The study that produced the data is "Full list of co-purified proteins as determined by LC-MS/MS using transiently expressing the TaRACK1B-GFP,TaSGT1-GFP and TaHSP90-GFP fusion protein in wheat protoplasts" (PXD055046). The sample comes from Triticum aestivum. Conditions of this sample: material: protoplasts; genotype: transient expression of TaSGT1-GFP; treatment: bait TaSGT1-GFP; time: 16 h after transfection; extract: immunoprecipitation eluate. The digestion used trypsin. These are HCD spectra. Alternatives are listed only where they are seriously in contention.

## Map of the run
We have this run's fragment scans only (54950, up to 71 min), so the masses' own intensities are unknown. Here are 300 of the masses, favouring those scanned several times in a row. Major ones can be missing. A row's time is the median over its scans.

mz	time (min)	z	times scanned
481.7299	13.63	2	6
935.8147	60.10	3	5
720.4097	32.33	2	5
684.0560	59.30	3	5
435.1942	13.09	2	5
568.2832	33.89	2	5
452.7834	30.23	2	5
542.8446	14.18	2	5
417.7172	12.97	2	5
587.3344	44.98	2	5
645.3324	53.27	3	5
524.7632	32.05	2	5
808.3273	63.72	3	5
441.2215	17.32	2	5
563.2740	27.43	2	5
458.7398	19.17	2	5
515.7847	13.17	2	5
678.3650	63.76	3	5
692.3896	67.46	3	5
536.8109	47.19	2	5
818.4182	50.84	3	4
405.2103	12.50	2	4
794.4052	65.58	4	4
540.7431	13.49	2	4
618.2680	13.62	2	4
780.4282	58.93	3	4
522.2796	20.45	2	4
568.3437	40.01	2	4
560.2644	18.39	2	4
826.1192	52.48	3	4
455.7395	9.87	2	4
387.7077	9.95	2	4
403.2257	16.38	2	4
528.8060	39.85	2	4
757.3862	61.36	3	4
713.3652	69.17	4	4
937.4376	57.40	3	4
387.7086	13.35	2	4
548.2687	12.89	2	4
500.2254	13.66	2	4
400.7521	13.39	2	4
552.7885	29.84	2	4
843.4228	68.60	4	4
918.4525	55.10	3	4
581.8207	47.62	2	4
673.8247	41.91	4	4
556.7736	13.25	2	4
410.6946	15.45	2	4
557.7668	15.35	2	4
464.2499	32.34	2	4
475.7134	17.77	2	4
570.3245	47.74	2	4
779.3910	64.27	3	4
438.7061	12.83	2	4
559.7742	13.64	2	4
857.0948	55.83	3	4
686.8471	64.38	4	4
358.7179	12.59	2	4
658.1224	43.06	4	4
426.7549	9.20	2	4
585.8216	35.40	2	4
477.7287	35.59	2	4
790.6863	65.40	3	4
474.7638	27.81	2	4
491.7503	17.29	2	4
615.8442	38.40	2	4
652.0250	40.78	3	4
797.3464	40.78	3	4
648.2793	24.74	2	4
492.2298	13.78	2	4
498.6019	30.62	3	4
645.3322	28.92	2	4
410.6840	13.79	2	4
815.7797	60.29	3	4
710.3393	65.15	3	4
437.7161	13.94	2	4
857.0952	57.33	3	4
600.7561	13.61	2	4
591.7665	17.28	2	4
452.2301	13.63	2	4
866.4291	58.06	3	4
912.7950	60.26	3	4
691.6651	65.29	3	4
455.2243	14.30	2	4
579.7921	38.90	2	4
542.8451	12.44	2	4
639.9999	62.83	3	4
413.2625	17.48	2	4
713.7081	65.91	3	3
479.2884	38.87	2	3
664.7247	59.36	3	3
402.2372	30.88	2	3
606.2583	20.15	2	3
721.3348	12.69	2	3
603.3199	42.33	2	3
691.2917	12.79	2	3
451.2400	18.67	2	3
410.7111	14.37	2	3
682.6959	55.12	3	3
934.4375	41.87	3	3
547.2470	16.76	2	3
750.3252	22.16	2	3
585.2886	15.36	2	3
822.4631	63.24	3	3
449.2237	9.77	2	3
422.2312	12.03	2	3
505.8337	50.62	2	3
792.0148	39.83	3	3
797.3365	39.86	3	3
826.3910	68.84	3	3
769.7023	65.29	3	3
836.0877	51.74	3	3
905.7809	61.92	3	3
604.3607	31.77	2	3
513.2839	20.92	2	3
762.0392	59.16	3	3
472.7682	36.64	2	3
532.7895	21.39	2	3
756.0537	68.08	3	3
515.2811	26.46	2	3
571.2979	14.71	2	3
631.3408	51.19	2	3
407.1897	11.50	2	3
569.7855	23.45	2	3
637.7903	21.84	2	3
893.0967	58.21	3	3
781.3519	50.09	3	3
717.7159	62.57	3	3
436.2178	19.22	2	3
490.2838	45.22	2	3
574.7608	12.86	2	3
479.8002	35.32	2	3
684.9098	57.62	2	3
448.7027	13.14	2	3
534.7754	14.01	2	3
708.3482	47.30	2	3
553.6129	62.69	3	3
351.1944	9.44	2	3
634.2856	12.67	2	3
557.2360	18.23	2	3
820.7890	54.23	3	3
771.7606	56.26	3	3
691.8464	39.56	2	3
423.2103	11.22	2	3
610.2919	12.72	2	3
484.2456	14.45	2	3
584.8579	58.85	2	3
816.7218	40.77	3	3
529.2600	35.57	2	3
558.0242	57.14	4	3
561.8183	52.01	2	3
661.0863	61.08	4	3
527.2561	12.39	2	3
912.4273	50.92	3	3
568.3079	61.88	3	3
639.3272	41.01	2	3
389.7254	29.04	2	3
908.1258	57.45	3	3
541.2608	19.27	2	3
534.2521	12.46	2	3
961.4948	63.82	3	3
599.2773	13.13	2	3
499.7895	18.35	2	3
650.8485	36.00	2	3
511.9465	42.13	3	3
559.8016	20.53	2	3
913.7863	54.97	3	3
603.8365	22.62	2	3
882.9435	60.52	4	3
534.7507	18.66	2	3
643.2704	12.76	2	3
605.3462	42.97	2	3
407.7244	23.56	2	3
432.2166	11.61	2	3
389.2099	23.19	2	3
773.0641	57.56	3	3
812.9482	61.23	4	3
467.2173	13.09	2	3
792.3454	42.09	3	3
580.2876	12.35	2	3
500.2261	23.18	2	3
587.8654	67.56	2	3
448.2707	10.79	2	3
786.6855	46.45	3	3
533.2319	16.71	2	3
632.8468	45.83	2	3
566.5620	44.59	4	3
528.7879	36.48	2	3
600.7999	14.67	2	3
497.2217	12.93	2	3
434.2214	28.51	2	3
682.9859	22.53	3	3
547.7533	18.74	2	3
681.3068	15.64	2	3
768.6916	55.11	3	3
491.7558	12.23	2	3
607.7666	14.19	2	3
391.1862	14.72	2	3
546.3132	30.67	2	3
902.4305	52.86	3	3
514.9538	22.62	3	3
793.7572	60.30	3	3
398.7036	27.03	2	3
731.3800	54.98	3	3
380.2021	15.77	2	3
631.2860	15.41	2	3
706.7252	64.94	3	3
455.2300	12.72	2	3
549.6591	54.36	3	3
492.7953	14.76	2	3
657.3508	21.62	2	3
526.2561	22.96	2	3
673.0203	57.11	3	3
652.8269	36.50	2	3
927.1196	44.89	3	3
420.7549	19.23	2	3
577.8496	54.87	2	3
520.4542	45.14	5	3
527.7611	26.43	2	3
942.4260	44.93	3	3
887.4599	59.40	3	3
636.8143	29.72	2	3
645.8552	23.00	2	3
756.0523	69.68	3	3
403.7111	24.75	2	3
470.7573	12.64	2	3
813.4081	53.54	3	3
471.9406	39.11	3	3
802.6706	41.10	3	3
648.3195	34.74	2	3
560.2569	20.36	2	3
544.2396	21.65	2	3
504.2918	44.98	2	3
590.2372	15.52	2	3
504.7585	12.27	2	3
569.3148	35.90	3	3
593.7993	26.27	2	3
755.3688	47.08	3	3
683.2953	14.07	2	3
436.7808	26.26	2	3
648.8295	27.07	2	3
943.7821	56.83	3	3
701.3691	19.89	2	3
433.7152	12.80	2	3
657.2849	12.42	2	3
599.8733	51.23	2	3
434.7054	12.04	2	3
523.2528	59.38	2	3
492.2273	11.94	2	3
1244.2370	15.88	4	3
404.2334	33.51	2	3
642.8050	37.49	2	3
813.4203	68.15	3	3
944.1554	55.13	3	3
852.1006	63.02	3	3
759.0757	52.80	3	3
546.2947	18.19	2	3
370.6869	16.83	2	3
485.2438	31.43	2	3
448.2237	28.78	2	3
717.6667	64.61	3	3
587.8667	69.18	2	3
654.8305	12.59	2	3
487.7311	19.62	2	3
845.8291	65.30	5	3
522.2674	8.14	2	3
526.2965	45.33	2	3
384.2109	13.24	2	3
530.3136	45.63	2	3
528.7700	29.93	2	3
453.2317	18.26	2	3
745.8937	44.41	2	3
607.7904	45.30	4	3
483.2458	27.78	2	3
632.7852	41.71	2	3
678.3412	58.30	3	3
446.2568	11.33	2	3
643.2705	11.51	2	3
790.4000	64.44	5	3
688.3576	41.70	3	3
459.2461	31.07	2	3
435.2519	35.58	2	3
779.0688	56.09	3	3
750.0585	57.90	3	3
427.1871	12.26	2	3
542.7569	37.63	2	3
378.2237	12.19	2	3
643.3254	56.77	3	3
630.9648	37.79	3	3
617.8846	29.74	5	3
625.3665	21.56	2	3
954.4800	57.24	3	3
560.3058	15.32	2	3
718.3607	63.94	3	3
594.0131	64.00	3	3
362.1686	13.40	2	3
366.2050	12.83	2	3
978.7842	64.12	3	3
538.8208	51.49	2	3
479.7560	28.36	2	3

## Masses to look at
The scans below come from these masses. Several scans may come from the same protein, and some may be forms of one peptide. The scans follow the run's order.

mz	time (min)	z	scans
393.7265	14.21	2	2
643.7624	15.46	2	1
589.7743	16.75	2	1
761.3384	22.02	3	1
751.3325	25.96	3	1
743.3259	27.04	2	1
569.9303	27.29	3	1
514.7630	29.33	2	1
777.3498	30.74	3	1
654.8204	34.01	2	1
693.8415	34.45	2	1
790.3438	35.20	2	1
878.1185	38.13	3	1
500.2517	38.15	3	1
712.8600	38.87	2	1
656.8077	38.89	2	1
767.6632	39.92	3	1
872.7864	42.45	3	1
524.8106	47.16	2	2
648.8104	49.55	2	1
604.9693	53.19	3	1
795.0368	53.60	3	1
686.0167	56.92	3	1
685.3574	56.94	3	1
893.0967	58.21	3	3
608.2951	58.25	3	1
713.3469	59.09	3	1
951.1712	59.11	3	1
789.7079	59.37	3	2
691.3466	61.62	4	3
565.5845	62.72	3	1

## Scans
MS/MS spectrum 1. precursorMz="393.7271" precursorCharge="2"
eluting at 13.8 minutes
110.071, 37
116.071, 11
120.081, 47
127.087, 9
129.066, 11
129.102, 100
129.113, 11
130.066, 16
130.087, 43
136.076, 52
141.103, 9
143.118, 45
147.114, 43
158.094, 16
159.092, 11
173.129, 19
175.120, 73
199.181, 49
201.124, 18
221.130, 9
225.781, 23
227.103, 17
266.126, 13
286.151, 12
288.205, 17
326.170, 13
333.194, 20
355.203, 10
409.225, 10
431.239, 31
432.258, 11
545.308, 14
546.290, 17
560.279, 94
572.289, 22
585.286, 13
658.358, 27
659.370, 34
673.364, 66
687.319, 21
Rank 1: unknown

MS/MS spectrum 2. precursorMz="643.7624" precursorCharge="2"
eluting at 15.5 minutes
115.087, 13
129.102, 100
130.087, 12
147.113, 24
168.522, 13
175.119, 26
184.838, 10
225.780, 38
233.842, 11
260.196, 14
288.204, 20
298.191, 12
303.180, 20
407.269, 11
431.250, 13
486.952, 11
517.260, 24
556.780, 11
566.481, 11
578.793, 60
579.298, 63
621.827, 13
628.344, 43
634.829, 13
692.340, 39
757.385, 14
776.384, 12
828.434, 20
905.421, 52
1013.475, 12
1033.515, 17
Rank 1: no confident match

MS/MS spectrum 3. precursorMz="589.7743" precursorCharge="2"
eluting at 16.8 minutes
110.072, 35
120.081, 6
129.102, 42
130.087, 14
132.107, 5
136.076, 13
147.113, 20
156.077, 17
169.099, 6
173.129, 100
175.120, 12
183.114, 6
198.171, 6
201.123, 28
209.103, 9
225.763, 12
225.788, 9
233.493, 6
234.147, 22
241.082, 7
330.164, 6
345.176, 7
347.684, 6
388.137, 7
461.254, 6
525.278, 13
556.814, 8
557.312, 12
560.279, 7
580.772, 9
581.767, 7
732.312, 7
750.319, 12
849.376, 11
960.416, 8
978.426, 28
Rank 1: TVEVEEEESK, fairly high
Fragment matches: 147.113 y1 | 234.147 y2 | 750.319 y6 | 849.376 y7 | 978.426 y8 | 201.123 b2 | 330.164 b3 | 129.102 y1-H2O | 130.087 y1-NH3 | 345.176 y3-H2O | 732.312 y6-H2O | 960.416 y8-H2O | 183.114 b2-H2O | 173.129 a2 | 580.772 p-H2O^2 | 388.137 internal-EEE

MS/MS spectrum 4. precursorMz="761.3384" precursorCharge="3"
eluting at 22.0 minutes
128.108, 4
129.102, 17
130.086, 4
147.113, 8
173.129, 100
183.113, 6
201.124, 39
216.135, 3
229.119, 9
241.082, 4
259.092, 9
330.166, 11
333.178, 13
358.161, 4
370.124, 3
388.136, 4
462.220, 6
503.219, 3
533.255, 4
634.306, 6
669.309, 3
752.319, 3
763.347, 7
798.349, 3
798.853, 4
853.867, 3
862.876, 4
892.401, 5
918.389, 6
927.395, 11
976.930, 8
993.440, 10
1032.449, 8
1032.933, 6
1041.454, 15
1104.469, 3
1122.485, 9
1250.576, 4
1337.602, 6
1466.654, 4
Against scan 3, this peptide measures about 1103.46 Da heavier. Shared peaks include that scan's b2, b3 and y1. Moved by the same mass: scan 3's y2 to 1337.602 (y12 here).
Rank 1: TVEVEEEESKETEETAEGEK, high
Fragment matches: 147.113 y1 | 333.178 y3 | 462.220 y4 | 533.255 y5 | 634.306 y6 | 763.347 y7 | 892.401 y8 | 993.440 y9 | 1122.485 y10 | 1250.576 y11 | 1337.602 y12 | 669.309 y12^2 | 1466.654 y13 | 798.349 y14^2 | 862.876 y15^2 | 927.395 y16^2 | 976.930 y17^2 | 1041.454 y18^2 | 201.124 b2 | 330.166 b3 | 1032.449 b9 | 129.102 y1-H2O | 130.086 y1-NH3 | 1104.469 y10-H2O | 853.867 y15-H2O^2 | 918.389 y16-H2O^2 | 1032.933 y18-NH3^2 | 183.113 b2-H2O | 173.129 a2 | 216.135 internal-SK | 229.119 internal-VE | 241.082 internal-EE-H2O | 259.092 internal-EE | 358.161 internal-EVE | 370.124 internal-EEE-H2O | 388.136 internal-EEE | 798.853 y14^2 isotope

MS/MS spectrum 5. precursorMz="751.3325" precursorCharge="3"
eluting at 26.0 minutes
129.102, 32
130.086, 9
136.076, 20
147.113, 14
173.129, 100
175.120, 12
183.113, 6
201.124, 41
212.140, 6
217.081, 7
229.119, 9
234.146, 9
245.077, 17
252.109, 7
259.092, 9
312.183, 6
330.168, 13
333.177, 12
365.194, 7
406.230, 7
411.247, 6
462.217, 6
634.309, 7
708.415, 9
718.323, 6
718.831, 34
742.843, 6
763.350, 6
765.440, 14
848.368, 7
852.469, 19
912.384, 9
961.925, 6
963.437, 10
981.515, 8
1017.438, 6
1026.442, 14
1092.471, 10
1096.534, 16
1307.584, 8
Relative to scan 3, the neutral mass is about 1073.44 Da heavier. The peaks in common include scan 3's b2, b3 and y1. Shifted by that mass: that scan's y2 to 1307.584 (y12 here).
Rank 1: TVEVEEEESKEAEETAEGEK, high
Fragment matches: 147.113 y1 | 333.177 y3 | 462.217 y4 | 634.309 y6 | 763.350 y7 | 963.437 y9 | 1092.471 y10 | 1307.584 y12 | 718.831 y13^2 | 912.384 y16^2 | 961.925 y17^2 | 1026.442 y18^2 | 201.124 b2 | 330.168 b3 | 129.102 y1-H2O | 130.086 y1-NH3 | 1017.438 y18-H2O^2 | 183.113 b2-H2O | 173.129 a2 | 217.081 internal-ES | 229.119 internal-VE | 259.092 internal-EE

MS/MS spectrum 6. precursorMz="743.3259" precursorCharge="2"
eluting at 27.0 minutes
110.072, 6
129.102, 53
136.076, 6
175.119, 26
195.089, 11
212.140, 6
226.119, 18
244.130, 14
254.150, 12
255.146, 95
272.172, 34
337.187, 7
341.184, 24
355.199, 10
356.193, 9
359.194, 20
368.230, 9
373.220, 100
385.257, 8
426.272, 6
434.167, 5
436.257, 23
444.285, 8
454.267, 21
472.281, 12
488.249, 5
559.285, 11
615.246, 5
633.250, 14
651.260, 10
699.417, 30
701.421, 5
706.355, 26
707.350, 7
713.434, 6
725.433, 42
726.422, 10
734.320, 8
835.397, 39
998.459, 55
Rank 1: EDDKYEFADPTR, high
Fragment matches: 175.119 y1 | 373.220 y3 | 488.249 y4 | 559.285 y5 | 706.355 y6 | 835.397 y7 | 998.459 y8 | 651.260 b5 | 356.193 y3-NH3 | 633.250 b5-H2O | 734.320 p-H2O^2 | 136.076 Imm-Y

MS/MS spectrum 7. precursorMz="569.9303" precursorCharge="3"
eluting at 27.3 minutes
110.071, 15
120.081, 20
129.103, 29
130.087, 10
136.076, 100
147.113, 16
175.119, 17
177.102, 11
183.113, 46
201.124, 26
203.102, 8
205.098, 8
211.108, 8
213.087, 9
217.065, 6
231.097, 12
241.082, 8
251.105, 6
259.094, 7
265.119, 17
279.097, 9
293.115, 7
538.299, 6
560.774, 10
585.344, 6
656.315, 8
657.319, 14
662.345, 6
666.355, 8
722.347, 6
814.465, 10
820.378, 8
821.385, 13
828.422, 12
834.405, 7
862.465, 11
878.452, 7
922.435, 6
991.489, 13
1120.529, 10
Rank 1: EVEETEYNEFYKK, fairly high
Fragment matches: 147.113 y1 | 585.344 y4 | 828.422 y6 | 991.489 y7 | 1120.529 y8 | 560.774 y8^2 | 129.103 y1-H2O | 130.087 y1-NH3 | 211.108 b2-H2O | 201.124 a2 | 203.102 internal-ET-CO | 213.087 internal-ET-H2O | 231.097 internal-ET | 241.082 internal-EE-H2O | 259.094 internal-EE | 265.119 internal-EY-CO | 293.115 internal-EY | 120.081 Imm-F | 136.076 Imm-Y

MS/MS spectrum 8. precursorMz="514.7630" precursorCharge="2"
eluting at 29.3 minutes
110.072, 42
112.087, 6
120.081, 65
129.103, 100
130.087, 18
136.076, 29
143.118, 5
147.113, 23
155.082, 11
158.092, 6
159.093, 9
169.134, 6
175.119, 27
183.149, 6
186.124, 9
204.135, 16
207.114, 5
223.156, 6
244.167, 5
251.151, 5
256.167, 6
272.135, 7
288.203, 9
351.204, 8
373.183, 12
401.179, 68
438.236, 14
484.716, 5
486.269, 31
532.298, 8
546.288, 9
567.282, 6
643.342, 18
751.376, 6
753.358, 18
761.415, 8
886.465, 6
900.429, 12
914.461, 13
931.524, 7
Rank 1: KFWESFGK, high
Fragment matches: 147.113 y1 | 204.135 y2 | 351.204 y3 | 438.236 y4 | 567.282 y5 | 753.358 y6 | 900.429 y7 | 129.103 y1-H2O | 130.087 y1-NH3 | 186.124 y2-H2O | 120.081 Imm-F | 159.093 Imm-W

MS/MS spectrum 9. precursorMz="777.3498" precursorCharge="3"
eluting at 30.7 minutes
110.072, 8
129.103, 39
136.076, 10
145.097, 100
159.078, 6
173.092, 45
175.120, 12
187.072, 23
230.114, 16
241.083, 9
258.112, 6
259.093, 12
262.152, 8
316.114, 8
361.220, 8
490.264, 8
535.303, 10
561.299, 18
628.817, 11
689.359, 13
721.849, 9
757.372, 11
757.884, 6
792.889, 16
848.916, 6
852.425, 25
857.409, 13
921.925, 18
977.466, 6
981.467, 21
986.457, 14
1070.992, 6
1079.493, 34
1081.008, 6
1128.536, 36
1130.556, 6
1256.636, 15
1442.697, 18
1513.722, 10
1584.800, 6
Rank 1: TAGEEEEAAGEKFEYQAEVSR, high
Fragment matches: 175.120 y1 | 262.152 y2 | 361.220 y3 | 490.264 y4 | 561.299 y5 | 689.359 y6 | 852.425 y7 | 981.467 y8 | 1128.536 y9 | 1256.636 y10 | 628.817 y10^2 | 1442.697 y12 | 721.849 y12^2 | 1513.722 y13 | 757.372 y13^2 | 792.889 y14^2 | 857.409 y15^2 | 921.925 y16^2 | 986.457 y17^2 | 1079.493 y19^2 | 173.092 b2 | 230.114 b3 | 145.097 a2 | 159.078 internal-GE-CO | 187.072 internal-GE | 241.083 internal-EE-H2O | 258.112 internal-AGE | 259.093 internal-EE | 316.114 internal-GEE | 136.076 Imm-Y

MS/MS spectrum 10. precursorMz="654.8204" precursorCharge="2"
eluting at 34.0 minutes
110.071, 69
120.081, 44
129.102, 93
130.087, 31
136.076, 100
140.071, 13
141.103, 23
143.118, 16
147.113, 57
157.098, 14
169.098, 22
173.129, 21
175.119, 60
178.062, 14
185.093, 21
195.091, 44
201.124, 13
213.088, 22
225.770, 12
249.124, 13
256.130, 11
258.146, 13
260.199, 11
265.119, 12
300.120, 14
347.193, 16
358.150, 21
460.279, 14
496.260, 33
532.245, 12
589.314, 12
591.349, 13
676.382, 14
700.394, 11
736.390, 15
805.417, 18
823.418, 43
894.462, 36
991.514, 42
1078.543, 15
Rank 1: ETSPASFELAEK, high
Fragment matches: 147.113 y1 | 347.193 y3 | 460.279 y4 | 736.390 y6 | 823.418 y7 | 894.462 y8 | 991.514 y9 | 496.260 y9^2 | 1078.543 y10 | 129.102 y1-H2O | 130.087 y1-NH3 | 258.146 y2-H2O | 805.417 y7-H2O | 213.088 b2-H2O | 300.120 b3-H2O | 256.130 internal-SPA | 532.245 internal-PASFE | 120.081 Imm-F

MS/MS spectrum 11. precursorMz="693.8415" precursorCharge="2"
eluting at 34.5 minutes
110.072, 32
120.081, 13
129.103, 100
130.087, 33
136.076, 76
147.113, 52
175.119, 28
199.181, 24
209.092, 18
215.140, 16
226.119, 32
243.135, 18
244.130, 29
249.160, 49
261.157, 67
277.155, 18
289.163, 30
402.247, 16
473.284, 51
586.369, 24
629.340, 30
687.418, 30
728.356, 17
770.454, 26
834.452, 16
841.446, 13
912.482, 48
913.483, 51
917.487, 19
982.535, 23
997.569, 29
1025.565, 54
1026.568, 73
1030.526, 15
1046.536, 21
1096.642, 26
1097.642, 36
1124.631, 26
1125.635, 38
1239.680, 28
Rank 1: IYEM(ox)M(ox)TIALGGR, high
Fragment matches: 175.119 y1 | 289.163 y3 | 402.247 y4 | 473.284 y5 | 586.369 y6 | 687.418 y7 | 834.452 y8 | 277.155 b2 | 770.454 y8-CH4SO | 917.487 y9-CH4SO | 1046.536 y10-CH4SO | 249.160 a2 | 136.076 Imm-Y

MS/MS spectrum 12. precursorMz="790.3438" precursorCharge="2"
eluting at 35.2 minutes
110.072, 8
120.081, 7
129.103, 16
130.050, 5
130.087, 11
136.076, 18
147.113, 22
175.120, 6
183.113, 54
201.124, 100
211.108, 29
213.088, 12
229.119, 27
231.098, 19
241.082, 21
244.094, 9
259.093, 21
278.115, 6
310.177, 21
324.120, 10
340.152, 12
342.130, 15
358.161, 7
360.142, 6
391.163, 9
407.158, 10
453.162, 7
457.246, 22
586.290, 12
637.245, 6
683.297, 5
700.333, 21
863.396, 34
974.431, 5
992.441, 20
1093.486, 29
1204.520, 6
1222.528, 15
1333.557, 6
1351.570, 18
Relative to scan 7, this peptide measures about 128.10 Da lighter. The peaks in common include that scan's y1. Moved by the same mass: that scan's y4 to 457.246 (y3 here), y6 to 700.333 (y5 here), y7 to 863.396 (y6 here), y8 to 992.441 (y7 here).
Rank 1: EVEETEYNEFYK, high
Fragment matches: 147.113 y1 | 310.177 y2 | 457.246 y3 | 586.290 y4 | 700.333 y5 | 863.396 y6 | 992.441 y7 | 1093.486 y8 | 1222.528 y9 | 1351.570 y10 | 229.119 b2 | 358.161 b3 | 129.103 y1-H2O | 130.087 y1-NH3 | 974.431 y7-H2O | 1204.520 y9-H2O | 1333.557 y10-H2O | 211.108 b2-H2O | 340.152 b3-H2O | 201.124 a2 | 213.088 internal-ET-H2O | 231.098 internal-ET | 241.082 internal-EE-H2O | 244.094 internal-NE | 259.093 internal-EE | 278.115 internal-YN | 342.130 internal-EET-H2O | 360.142 internal-EET | 391.163 internal-NEF | 407.158 internal-EYN | 120.081 Imm-F | 136.076 Imm-Y

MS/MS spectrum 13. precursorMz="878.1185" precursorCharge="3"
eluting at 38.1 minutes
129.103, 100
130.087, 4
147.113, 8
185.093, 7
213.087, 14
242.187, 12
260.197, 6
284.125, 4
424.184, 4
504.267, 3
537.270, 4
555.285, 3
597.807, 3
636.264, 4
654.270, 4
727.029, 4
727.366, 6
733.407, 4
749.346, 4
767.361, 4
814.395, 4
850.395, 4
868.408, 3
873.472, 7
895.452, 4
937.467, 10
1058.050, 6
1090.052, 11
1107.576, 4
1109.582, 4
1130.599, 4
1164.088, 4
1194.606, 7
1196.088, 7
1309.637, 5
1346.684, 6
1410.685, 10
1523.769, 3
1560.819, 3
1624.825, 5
Rank 1: IKPDPDAGTITITDSGIGM(ox)TKDELK, high
Fragment matches: 147.113 y1 | 260.197 y2 | 504.267 y4 | 733.407 y6 | 937.467 y8 | 1107.576 y10 | 1194.606 y11 | 597.807 y11^2 | 1309.637 y12 | 1410.685 y13 | 1523.769 y14 | 1624.825 y15 | 1090.052 y21^2 | 1196.088 y23^2 | 242.187 b2 | 895.452 b9 | 1109.582 b11 | 129.103 y1-H2O | 130.087 y1-NH3 | 873.472 y8-CH4SO | 1346.684 y13-CH4SO | 1560.819 y15-CH4SO | 1058.050 y21-CH4SO^2 | 1164.088 y23-CH4SO^2 | 284.125 internal-PDA

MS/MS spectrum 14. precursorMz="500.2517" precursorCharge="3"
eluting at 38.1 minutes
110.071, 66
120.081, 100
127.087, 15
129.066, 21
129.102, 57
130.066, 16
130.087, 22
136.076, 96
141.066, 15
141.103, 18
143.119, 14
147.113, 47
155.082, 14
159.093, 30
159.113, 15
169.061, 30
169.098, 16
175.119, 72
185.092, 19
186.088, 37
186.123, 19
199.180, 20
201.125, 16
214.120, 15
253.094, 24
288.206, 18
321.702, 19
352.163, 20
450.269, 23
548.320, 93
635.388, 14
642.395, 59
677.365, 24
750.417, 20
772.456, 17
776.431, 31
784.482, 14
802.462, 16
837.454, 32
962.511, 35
Rank 1: GQVDHWVEPYIR, medium / GQVDHWVEPYLR, very low
The sequence fits with Ile and with Leu.
Fragment matches, taking the likeliest candidate: 175.119 y1 | 288.206 y2 | 548.320 y4 | 677.365 y5 | 776.431 y6 | 962.511 y7 | 186.088 b2 | 169.061 b2-NH3 | 253.094 internal-DH | 352.163 internal-VDH | 110.071 Imm-H | 136.076 Imm-Y | 159.093 Imm-W

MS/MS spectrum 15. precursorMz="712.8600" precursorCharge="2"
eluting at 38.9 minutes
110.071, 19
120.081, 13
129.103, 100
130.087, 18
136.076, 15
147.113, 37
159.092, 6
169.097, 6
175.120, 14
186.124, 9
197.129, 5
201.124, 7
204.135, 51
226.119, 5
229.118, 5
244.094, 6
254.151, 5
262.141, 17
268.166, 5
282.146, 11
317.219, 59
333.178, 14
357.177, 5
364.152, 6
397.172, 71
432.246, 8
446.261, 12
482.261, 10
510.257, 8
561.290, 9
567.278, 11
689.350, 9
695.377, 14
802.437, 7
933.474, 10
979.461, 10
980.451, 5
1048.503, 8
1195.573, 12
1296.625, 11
Rank 1: KTFDMIQDIADK, high
Fragment matches: 147.113 y1 | 262.141 y2 | 333.178 y3 | 446.261 y4 | 561.290 y5 | 689.350 y6 | 802.437 y7 | 933.474 y8 | 1048.503 y9 | 1195.573 y10 | 1296.625 y11 | 979.461 b8 | 129.103 y1-H2O | 130.087 y1-NH3 | 357.177 internal-IQD | 364.152 internal-TFD | 120.081 Imm-F

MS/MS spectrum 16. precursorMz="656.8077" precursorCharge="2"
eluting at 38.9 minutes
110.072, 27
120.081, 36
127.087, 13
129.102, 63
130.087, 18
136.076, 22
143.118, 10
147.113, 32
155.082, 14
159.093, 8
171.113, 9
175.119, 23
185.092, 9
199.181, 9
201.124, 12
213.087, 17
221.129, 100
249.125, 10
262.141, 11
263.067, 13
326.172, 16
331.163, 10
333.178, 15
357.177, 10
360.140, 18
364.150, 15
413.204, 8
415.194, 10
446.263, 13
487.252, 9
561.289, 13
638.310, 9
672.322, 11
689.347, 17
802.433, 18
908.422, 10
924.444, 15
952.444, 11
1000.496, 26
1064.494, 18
Against scan 15, the neutral mass is about 112.10 Da lighter. Recurring here: that scan's y1, y2, y3, y4, y5, y6 and y7.
Rank 1: TFDM(ox)IQDIADK, high
Fragment matches: 147.113 y1 | 262.141 y2 | 333.178 y3 | 446.263 y4 | 561.289 y5 | 689.347 y6 | 802.433 y7 | 1064.494 y9 | 249.125 b2 | 364.150 b3 | 129.102 y1-H2O | 130.087 y1-NH3 | 672.322 y6-NH3 | 1000.496 y9-CH4SO | 221.129 a2 | 357.177 internal-IQD | 120.081 Imm-F

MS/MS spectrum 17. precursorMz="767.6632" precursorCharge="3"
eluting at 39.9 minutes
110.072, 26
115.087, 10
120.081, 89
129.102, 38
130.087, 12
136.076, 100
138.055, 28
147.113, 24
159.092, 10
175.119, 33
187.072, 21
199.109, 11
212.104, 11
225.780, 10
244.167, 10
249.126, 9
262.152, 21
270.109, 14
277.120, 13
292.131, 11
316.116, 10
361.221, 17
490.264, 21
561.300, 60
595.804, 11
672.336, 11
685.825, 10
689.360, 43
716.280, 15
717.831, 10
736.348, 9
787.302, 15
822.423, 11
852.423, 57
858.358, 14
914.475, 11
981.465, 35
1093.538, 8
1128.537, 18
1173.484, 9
Rank 1: AAGEEEEAAGEEFEYQAEVSR, high
Fragment matches: 175.119 y1 | 262.152 y2 | 361.221 y3 | 490.264 y4 | 561.300 y5 | 689.360 y6 | 852.423 y7 | 981.465 y8 | 1128.537 y9 | 716.280 b7 | 858.358 b9 | 672.336 y6-NH3 | 115.087 a2 | 187.072 internal-GE | 249.126 internal-EF-CO | 277.120 internal-EF | 292.131 internal-YQ | 316.116 internal-GEE | 120.081 Imm-F | 136.076 Imm-Y

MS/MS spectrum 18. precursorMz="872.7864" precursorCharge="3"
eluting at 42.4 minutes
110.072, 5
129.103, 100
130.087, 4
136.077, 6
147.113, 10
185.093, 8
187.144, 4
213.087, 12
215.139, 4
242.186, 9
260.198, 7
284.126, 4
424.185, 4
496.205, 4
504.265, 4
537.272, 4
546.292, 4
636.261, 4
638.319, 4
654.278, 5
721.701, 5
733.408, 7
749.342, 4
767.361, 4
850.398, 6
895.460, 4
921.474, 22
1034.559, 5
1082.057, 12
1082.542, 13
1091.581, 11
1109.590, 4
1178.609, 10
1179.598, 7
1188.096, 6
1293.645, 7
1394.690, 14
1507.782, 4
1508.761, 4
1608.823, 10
Against scan 13, the neutral mass is about 16.00 Da lighter. Shared peaks include scan 13's b2, b9, b11, y1, y2, y4 and y6. Moved by the same mass: that scan's y8 to 921.474, y10 to 1091.581, y11 to 1178.609, y12 to 1293.645, y13 to 1394.690.
Rank 1: IKPDPDAGTITITDSGIGMTKDELK, high
Fragment matches: 147.113 y1 | 260.198 y2 | 504.265 y4 | 733.408 y6 | 921.474 y8 | 1034.559 y9 | 1091.581 y10 | 546.292 y10^2 | 1178.609 y11 | 1293.645 y12 | 1394.690 y13 | 1507.782 y14 | 1608.823 y15 | 1082.057 y21^2 | 1188.096 y23^2 | 242.186 b2 | 895.460 b9 | 1109.590 b11 | 129.103 y1-H2O | 130.087 y1-NH3 | 638.319 y12-H2O^2 | 1508.761 b15-NH3 | 185.093 internal-PD-CO | 187.144 internal-TI-CO | 213.087 internal-PD | 215.139 internal-TI | 284.126 internal-PDA | 496.205 internal-PDPDA

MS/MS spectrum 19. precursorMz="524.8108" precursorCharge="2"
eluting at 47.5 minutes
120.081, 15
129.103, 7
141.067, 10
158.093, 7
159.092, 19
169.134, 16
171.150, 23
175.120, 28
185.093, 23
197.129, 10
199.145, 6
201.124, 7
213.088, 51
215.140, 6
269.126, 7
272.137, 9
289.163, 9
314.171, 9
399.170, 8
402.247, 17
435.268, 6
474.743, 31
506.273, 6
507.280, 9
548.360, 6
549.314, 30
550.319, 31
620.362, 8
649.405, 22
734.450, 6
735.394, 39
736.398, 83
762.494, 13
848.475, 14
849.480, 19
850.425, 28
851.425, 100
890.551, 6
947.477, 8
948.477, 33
Rank 1: GTQITLFLR, high
Fragment matches: 175.120 y1 | 435.268 y3 | 548.360 y4 | 649.405 y5 | 762.494 y6 | 890.551 y7 | 158.093 y1-NH3 | 141.067 b2-H2O | 269.126 b3-H2O | 120.081 Imm-F
Further peaks fit a co-eluting peptide: VPDWFLNR (2+), giving 197.129 b2 | 289.163 y2 | 402.247 y3 | 549.314 y4 | 735.394 y5 | 850.425 y6 | 947.477 y7

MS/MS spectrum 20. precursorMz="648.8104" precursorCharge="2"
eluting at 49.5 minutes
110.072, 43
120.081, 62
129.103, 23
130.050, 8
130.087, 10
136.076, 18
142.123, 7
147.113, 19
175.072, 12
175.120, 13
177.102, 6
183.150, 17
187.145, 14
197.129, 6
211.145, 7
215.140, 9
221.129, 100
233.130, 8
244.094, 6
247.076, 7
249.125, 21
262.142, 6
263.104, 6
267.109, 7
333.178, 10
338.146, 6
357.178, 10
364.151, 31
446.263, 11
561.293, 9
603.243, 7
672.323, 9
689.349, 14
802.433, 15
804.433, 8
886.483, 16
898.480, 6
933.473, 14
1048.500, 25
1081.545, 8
Compared with scan 16, this peptide measures about 15.99 Da lighter. Recurring here: scan 16's b3, y1, y2, y3, y4, y5, y6 and y7. Moved by the same mass: that scan's y9 to 1048.500.
Rank 1: TFDMIQDIADK, high
Fragment matches: 147.113 y1 | 262.142 y2 | 333.178 y3 | 446.263 y4 | 561.293 y5 | 689.349 y6 | 802.433 y7 | 933.473 y8 | 1048.500 y9 | 249.125 b2 | 364.151 b3 | 129.103 y1-H2O | 130.087 y1-NH3 | 672.323 y6-NH3 | 221.129 a2 | 244.094 internal-QD | 247.076 internal-DM | 263.104 internal-FD | 357.178 internal-IQD | 120.081 Imm-F

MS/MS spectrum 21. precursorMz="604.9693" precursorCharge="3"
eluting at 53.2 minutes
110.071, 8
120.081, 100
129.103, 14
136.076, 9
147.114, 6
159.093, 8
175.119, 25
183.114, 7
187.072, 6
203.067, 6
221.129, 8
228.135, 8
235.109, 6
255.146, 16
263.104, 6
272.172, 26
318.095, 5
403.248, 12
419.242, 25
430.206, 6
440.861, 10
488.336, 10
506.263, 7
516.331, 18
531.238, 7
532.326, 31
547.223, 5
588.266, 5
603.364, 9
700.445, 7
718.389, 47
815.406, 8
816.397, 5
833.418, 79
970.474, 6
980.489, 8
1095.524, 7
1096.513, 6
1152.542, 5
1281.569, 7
Rank 1: RVFISDDFDGELFPR, high
Fragment matches: 175.119 y1 | 272.172 y2 | 419.242 y3 | 532.326 y4 | 403.248 b3 | 516.331 b4 | 603.364 b5 | 718.389 b6 | 833.418 b7 | 980.489 b8 | 1152.542 b10 | 1281.569 b11 | 255.146 y2-NH3 | 120.081 b2-NH3^2 | 815.406 b7-H2O | 816.397 b7-NH3 | 488.336 a4 | 187.072 internal-GE | 203.067 internal-SD | 235.109 internal-DF-CO | 263.104 internal-DF | 318.095 internal-SDD

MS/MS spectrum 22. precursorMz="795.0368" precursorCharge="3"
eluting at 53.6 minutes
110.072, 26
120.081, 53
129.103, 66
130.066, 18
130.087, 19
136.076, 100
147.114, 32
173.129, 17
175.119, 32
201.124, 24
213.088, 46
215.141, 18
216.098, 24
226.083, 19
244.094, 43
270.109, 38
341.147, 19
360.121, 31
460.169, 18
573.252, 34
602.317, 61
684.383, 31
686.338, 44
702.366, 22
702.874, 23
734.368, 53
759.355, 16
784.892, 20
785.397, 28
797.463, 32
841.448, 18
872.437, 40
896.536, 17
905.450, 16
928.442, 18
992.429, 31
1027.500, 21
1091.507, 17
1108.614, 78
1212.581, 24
Rank 1: NETDLISLDQYVENM(ox)PETQK, fairly high
Fragment matches: 147.114 y1 | 602.317 y5 | 1091.507 y9 | 244.094 b2 | 460.169 b4 | 573.252 b5 | 686.338 b6 | 129.103 y1-H2O | 130.087 y1-NH3 | 928.442 y8-CH4SO | 226.083 b2-H2O | 216.098 a2 | 136.076 Imm-Y

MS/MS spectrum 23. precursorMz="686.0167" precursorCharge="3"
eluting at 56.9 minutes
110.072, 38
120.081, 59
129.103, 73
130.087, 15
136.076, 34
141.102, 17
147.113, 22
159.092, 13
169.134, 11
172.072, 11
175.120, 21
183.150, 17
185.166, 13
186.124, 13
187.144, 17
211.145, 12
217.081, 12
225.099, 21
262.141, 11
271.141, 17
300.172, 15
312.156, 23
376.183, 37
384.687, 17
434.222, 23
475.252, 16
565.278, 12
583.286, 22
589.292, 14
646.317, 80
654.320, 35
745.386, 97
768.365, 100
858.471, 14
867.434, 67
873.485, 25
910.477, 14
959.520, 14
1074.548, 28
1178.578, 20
Rank 1: SHGTSLANVLDTIVGNVNDK via the M+2 peak, fairly high
Fragment matches: 147.113 y1 | 262.141 y2 | 376.183 y3 | 475.252 y4 | 589.292 y5 | 646.317 y6 | 745.386 y7 | 858.471 y8 | 959.520 y9 | 1074.548 y10 | 225.099 b2 | 583.286 b6 | 654.320 b7 | 768.365 b8 | 384.687 b8^2 | 867.434 b9 | 434.222 b9^2 | 129.103 y1-H2O | 130.087 y1-NH3 | 565.278 b6-H2O | 1178.578 b12-H2O | 172.072 internal-GN | 217.081 internal-DT | 271.141 internal-VGN | 110.072 Imm-H

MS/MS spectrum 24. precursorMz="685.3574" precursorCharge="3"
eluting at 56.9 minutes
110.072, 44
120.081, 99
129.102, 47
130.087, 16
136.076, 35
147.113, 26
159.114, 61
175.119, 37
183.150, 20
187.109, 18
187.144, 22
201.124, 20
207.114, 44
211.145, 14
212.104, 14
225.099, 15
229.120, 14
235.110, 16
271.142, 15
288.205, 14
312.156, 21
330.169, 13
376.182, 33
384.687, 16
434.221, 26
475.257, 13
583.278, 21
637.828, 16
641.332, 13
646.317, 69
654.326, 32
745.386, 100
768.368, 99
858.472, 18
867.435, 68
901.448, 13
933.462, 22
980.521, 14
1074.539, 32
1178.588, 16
Rank 1: SHGTSLANVLDTIVGNVNDK, high
Fragment matches: 147.113 y1 | 376.182 y3 | 475.257 y4 | 646.317 y6 | 745.386 y7 | 858.472 y8 | 1074.539 y10 | 225.099 b2 | 583.278 b6 | 654.326 b7 | 768.368 b8 | 384.687 b8^2 | 867.435 b9 | 434.221 b9^2 | 980.521 b10 | 129.102 y1-H2O | 130.087 y1-NH3 | 1178.588 b12-H2O | 201.124 internal-SL | 229.120 internal-LD | 271.142 internal-VGN | 312.156 internal-LDT-H2O | 330.169 internal-LDT | 110.072 Imm-H

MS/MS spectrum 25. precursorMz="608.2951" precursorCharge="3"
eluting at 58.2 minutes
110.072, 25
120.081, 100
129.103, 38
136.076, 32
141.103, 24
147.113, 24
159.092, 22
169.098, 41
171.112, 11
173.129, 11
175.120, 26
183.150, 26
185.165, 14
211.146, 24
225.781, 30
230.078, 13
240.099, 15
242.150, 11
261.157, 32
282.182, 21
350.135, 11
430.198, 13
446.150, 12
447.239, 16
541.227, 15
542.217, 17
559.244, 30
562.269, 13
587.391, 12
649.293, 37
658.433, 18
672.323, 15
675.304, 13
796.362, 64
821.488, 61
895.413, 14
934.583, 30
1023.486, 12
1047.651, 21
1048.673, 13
Rank 1: unknown

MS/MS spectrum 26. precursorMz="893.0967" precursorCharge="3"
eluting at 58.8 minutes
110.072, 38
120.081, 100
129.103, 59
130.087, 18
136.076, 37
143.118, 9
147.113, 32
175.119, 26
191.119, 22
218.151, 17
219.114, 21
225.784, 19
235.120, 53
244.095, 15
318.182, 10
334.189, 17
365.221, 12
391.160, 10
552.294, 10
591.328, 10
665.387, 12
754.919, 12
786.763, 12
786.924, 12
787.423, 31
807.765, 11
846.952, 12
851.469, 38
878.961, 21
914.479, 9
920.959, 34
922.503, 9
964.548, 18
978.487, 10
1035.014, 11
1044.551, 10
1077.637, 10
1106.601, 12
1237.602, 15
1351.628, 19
Rank 1: AFNEFLDPLAHAHFTTEGEVEFR, low
Fragment matches: 175.119 y1 | 1351.628 y11 | 920.959 y16^2 | 1035.014 y18^2 | 219.114 b2 | 1237.602 b11-H2O | 191.119 a2 | 391.160 internal-FNE | 110.072 Imm-H | 120.081 Imm-F

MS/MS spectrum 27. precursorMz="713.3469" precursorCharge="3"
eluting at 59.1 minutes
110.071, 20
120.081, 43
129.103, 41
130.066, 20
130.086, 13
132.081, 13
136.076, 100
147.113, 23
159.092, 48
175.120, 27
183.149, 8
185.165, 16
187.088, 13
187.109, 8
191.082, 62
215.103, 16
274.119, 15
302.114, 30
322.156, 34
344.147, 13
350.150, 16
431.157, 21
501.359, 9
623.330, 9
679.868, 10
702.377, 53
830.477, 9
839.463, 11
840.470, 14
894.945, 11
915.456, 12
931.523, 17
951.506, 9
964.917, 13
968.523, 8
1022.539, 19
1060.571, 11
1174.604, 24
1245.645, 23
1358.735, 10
Rank 1: YWDWELANETKPIWMR, high
Fragment matches: 175.120 y1 | 702.377 y5 | 830.477 y6 | 931.523 y7 | 1060.571 y8 | 1174.604 y9 | 1245.645 y10 | 623.330 y10^2 | 1358.735 y11 | 679.868 y11^2 | 894.945 y14^2 | 350.150 b2 | 322.156 a2 | 274.119 internal-WD-CO | 302.114 internal-WD | 431.157 internal-DWE | 136.076 Imm-Y | 159.092 Imm-W

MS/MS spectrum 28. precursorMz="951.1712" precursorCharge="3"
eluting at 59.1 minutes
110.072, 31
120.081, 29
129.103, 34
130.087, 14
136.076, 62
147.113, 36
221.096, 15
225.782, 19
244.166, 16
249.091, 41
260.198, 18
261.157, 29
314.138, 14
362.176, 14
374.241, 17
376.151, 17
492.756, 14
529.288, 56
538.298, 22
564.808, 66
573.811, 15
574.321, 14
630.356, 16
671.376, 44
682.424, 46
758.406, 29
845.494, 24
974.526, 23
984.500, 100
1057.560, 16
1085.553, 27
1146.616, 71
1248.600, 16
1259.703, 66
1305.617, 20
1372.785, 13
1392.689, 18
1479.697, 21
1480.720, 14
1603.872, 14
Rank 1: RAVELLYETALISSGYTPESPAELGGK, fairly high
Fragment matches: 147.113 y1 | 261.157 y3 | 374.241 y4 | 574.321 y6 | 671.376 y7 | 758.406 y8 | 984.500 y10 | 492.756 y10^2 | 1085.553 y11 | 1248.600 y12 | 1305.617 y13 | 1479.697 y15 | 682.424 b6 | 845.494 b7 | 974.526 b8 | 538.298 b9^2 | 1146.616 b10 | 573.811 b10^2 | 1259.703 b11 | 630.356 b11^2 | 1372.785 b12 | 1603.872 b15 | 129.103 y1-H2O | 130.087 y1-NH3 | 1057.560 b9-H2O | 529.288 b9-H2O^2 | 564.808 b10-H2O^2 | 314.138 internal-PES | 136.076 Imm-Y

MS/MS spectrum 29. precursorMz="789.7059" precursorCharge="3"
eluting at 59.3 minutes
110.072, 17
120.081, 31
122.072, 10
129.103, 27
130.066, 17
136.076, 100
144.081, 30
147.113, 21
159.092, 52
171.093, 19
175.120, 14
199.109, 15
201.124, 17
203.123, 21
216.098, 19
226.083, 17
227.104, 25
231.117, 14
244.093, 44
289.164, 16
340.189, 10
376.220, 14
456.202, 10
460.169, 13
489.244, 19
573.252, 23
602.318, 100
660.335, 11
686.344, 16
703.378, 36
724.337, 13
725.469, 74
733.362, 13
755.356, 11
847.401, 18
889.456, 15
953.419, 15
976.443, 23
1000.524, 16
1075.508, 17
Against scan 22, the neutral mass is about 15.99 Da lighter. Shared peaks include that scan's b2, b4, b5, b6, y1 and y5. Shifted by that mass: that scan's y9 to 1075.508.
Rank 1: NETDLISLDQYVENMPETQK, high
Fragment matches: 147.113 y1 | 376.220 y3 | 602.318 y5 | 733.362 y6 | 847.401 y7 | 976.443 y8 | 1075.508 y9 | 244.093 b2 | 460.169 b4 | 573.252 b5 | 686.344 b6 | 129.103 y1-H2O | 226.083 b2-H2O | 755.356 b7-H2O | 216.098 a2 | 199.109 internal-PE-CO | 201.124 internal-IS | 227.104 internal-PE | 136.076 Imm-Y

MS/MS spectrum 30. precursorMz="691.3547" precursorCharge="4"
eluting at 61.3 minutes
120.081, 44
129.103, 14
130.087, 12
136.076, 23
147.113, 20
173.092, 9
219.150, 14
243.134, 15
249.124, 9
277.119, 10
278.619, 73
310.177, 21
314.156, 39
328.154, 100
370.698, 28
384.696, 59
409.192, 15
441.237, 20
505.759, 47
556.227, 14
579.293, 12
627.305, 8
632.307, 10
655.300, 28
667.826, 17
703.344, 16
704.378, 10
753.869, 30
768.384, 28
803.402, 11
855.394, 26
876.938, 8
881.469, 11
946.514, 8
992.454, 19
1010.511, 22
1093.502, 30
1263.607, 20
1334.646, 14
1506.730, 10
Rank 1: no confident match
Seems to contain ions of: RDHM(ox)VLLEFVTAAGITHGMDELYK (4+), giving 147.113 y1 | 310.177 y2 | 409.192 b3 | 556.227 b4 | 655.300 b5 | 768.384 b6 | 855.394 y7 | 881.469 b7 | 992.454 y8 | 1010.511 b8 | 1093.502 y9 | 1263.607 y11 | 1334.646 y12 | 1506.730 y14

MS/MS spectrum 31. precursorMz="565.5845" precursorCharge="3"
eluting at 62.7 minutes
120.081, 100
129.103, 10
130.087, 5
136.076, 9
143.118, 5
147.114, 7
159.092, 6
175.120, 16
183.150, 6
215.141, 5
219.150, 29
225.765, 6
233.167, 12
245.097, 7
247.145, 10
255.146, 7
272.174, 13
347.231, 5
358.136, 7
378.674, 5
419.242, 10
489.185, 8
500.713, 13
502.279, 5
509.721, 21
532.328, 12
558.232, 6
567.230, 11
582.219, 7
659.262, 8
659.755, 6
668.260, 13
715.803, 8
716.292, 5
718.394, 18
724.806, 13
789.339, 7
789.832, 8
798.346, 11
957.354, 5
Relative to scan 21, the neutral mass is about 118.15 Da lighter. Recurring here: scan 21's y1, y2, y3 and y4.
Rank 1: VFISDDFDGELFPR with a calcium ion in place of two protons (+37.947 Da); the site is not settled, fairly high
Fragment matches: 175.120 y1 | 272.174 y2 | 419.242 y3 | 532.328 y4 | 718.394 y6 | 509.721 y8^2 | 567.230 y9^2 | 668.260 y11^2 | 724.806 y12^2 | 798.346 y13^2 | 247.145 b2 | 255.146 y2-NH3 | 500.713 y8-H2O^2 | 558.232 y9-H2O^2 | 659.262 y11-H2O^2 | 659.755 y11-NH3^2 | 715.803 y12-H2O^2 | 716.292 y12-NH3^2 | 789.339 y13-H2O^2 | 789.832 y13-NH3^2 | 219.150 a2 | 120.081 Imm-F

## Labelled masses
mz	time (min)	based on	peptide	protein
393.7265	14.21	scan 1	unassigned	-
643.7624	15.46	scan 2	unassigned	-
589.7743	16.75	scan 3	TVEVEEEESK	Histidine kinase/HSP90-like ATPase domain-containing protein (A0A9R1HX63)
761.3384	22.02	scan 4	TVEVEEEESKETEETAEGEK	a variant or close relative of Histidine kinase/HSP90-like ATPase domain-containing protein (A0A9R1HX63)
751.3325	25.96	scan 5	TVEVEEEESKEAEETAEGEK	Histidine kinase/HSP90-like ATPase domain-containing protein (A0A9R1HX63)
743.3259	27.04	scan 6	EDDKYEFADPTR	Histidine kinase/HSP90-like ATPase domain-containing protein (A0A9R1HX63)
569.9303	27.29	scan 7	EVEETEYNEFYKK	Histidine kinase/HSP90-like ATPase domain-containing protein (A0A9R1HX63)
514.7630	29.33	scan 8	KFWESFGK	Histidine kinase/HSP90-like ATPase domain-containing protein (A0A9R1HX63)
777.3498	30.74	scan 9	TAGEEEEAAGEKFEYQAEVSR	Histidine kinase/HSP90-like ATPase domain-containing protein (A0A9R1HX63)
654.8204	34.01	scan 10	ETSPASFELAEK	Tudor domain-containing protein (A0A9R1L6S1)
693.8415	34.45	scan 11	IYEM(ox)M(ox)TIALGGR	Histidine kinase/HSP90-like ATPase domain-containing protein (A0A9R1HX63)
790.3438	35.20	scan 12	EVEETEYNEFYK	Histidine kinase/HSP90-like ATPase domain-containing protein (A0A9R1HX63)
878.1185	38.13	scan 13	IKPDPDAGTITITDSGIGM(ox)TKDELK	Histidine kinase/HSP90-like ATPase domain-containing protein (A0A9R1HX63)
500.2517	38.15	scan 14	GQVDHWVEPYIR (I or L uncertain)	-
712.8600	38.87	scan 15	KTFDMIQDIADK	Histidine kinase/HSP90-like ATPase domain-containing protein (A0A9R1HX63)
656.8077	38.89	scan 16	TFDM(ox)IQDIADK	Histidine kinase/HSP90-like ATPase domain-containing protein (A0A9R1HX63)
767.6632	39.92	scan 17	AAGEEEEAAGEEFEYQAEVSR	a variant or close relative of Histidine kinase/HSP90-like ATPase domain-containing protein (A0A9R1HX63)
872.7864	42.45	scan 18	IKPDPDAGTITITDSGIGMTKDELK	Histidine kinase/HSP90-like ATPase domain-containing protein (A0A9R1HX63)
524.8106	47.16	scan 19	GTQITLFLR	Histidine kinase/HSP90-like ATPase domain-containing protein (A0A9R1HX63)
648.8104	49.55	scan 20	TFDMIQDIADK	Histidine kinase/HSP90-like ATPase domain-containing protein (A0A9R1HX63)
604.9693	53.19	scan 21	RVFISDDFDGELFPR	Histidine kinase/HSP90-like ATPase domain-containing protein (A0A9R1HX63)
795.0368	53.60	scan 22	NETDLISLDQYVENM(ox)PETQK	Histidine kinase/HSP90-like ATPase domain-containing protein (A0A9R1HX63)
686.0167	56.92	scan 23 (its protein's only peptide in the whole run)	SHGTSLANVLDTIVGNVNDK via the M+2 peak	Importin N-terminal domain-containing protein (A0A9R1JDS5) (rests on one peptide)
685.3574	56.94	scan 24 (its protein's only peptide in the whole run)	SHGTSLANVLDTIVGNVNDK	Importin N-terminal domain-containing protein (A0A9R1JDS5) (rests on one peptide)
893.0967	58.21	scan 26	AFNEFLDPLAHAHFTTEGEVEFR (uncertain)	Histidine kinase/HSP90-like ATPase domain-containing protein (A0A9R1HX63), if the peptide is right
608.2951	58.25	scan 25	unassigned	-
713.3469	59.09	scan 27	YWDWELANETKPIWMR	Histidine kinase/HSP90-like ATPase domain-containing protein (A0A9R1HX63)
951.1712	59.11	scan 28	RAVELLYETALISSGYTPESPAELGGK	Histidine kinase/HSP90-like ATPase domain-containing protein (A0A9R1HX63)
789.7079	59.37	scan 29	NETDLISLDQYVENMPETQK	Histidine kinase/HSP90-like ATPase domain-containing protein (A0A9R1HX63)
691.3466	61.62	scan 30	unassigned	-
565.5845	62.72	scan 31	VFISDDFDGELFPR and a calcium ion in place of two protons (+37.947 Da), position not fixed by the fragments	Histidine kinase/HSP90-like ATPase domain-containing protein (A0A9R1HX63)

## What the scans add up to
- Scans 3, 4, 5, 6, 7, 8, 9, 11, 12, 13, 15, 16, 17, 18, 19, 20, 21, 22, 27, 28, 29 and 31: 19 peptides of Histidine kinase/HSP90-like ATPase domain-containing protein (CFC21_078041, A0A9R1HX63) or of its close relatives. Scan 26 may belong here too.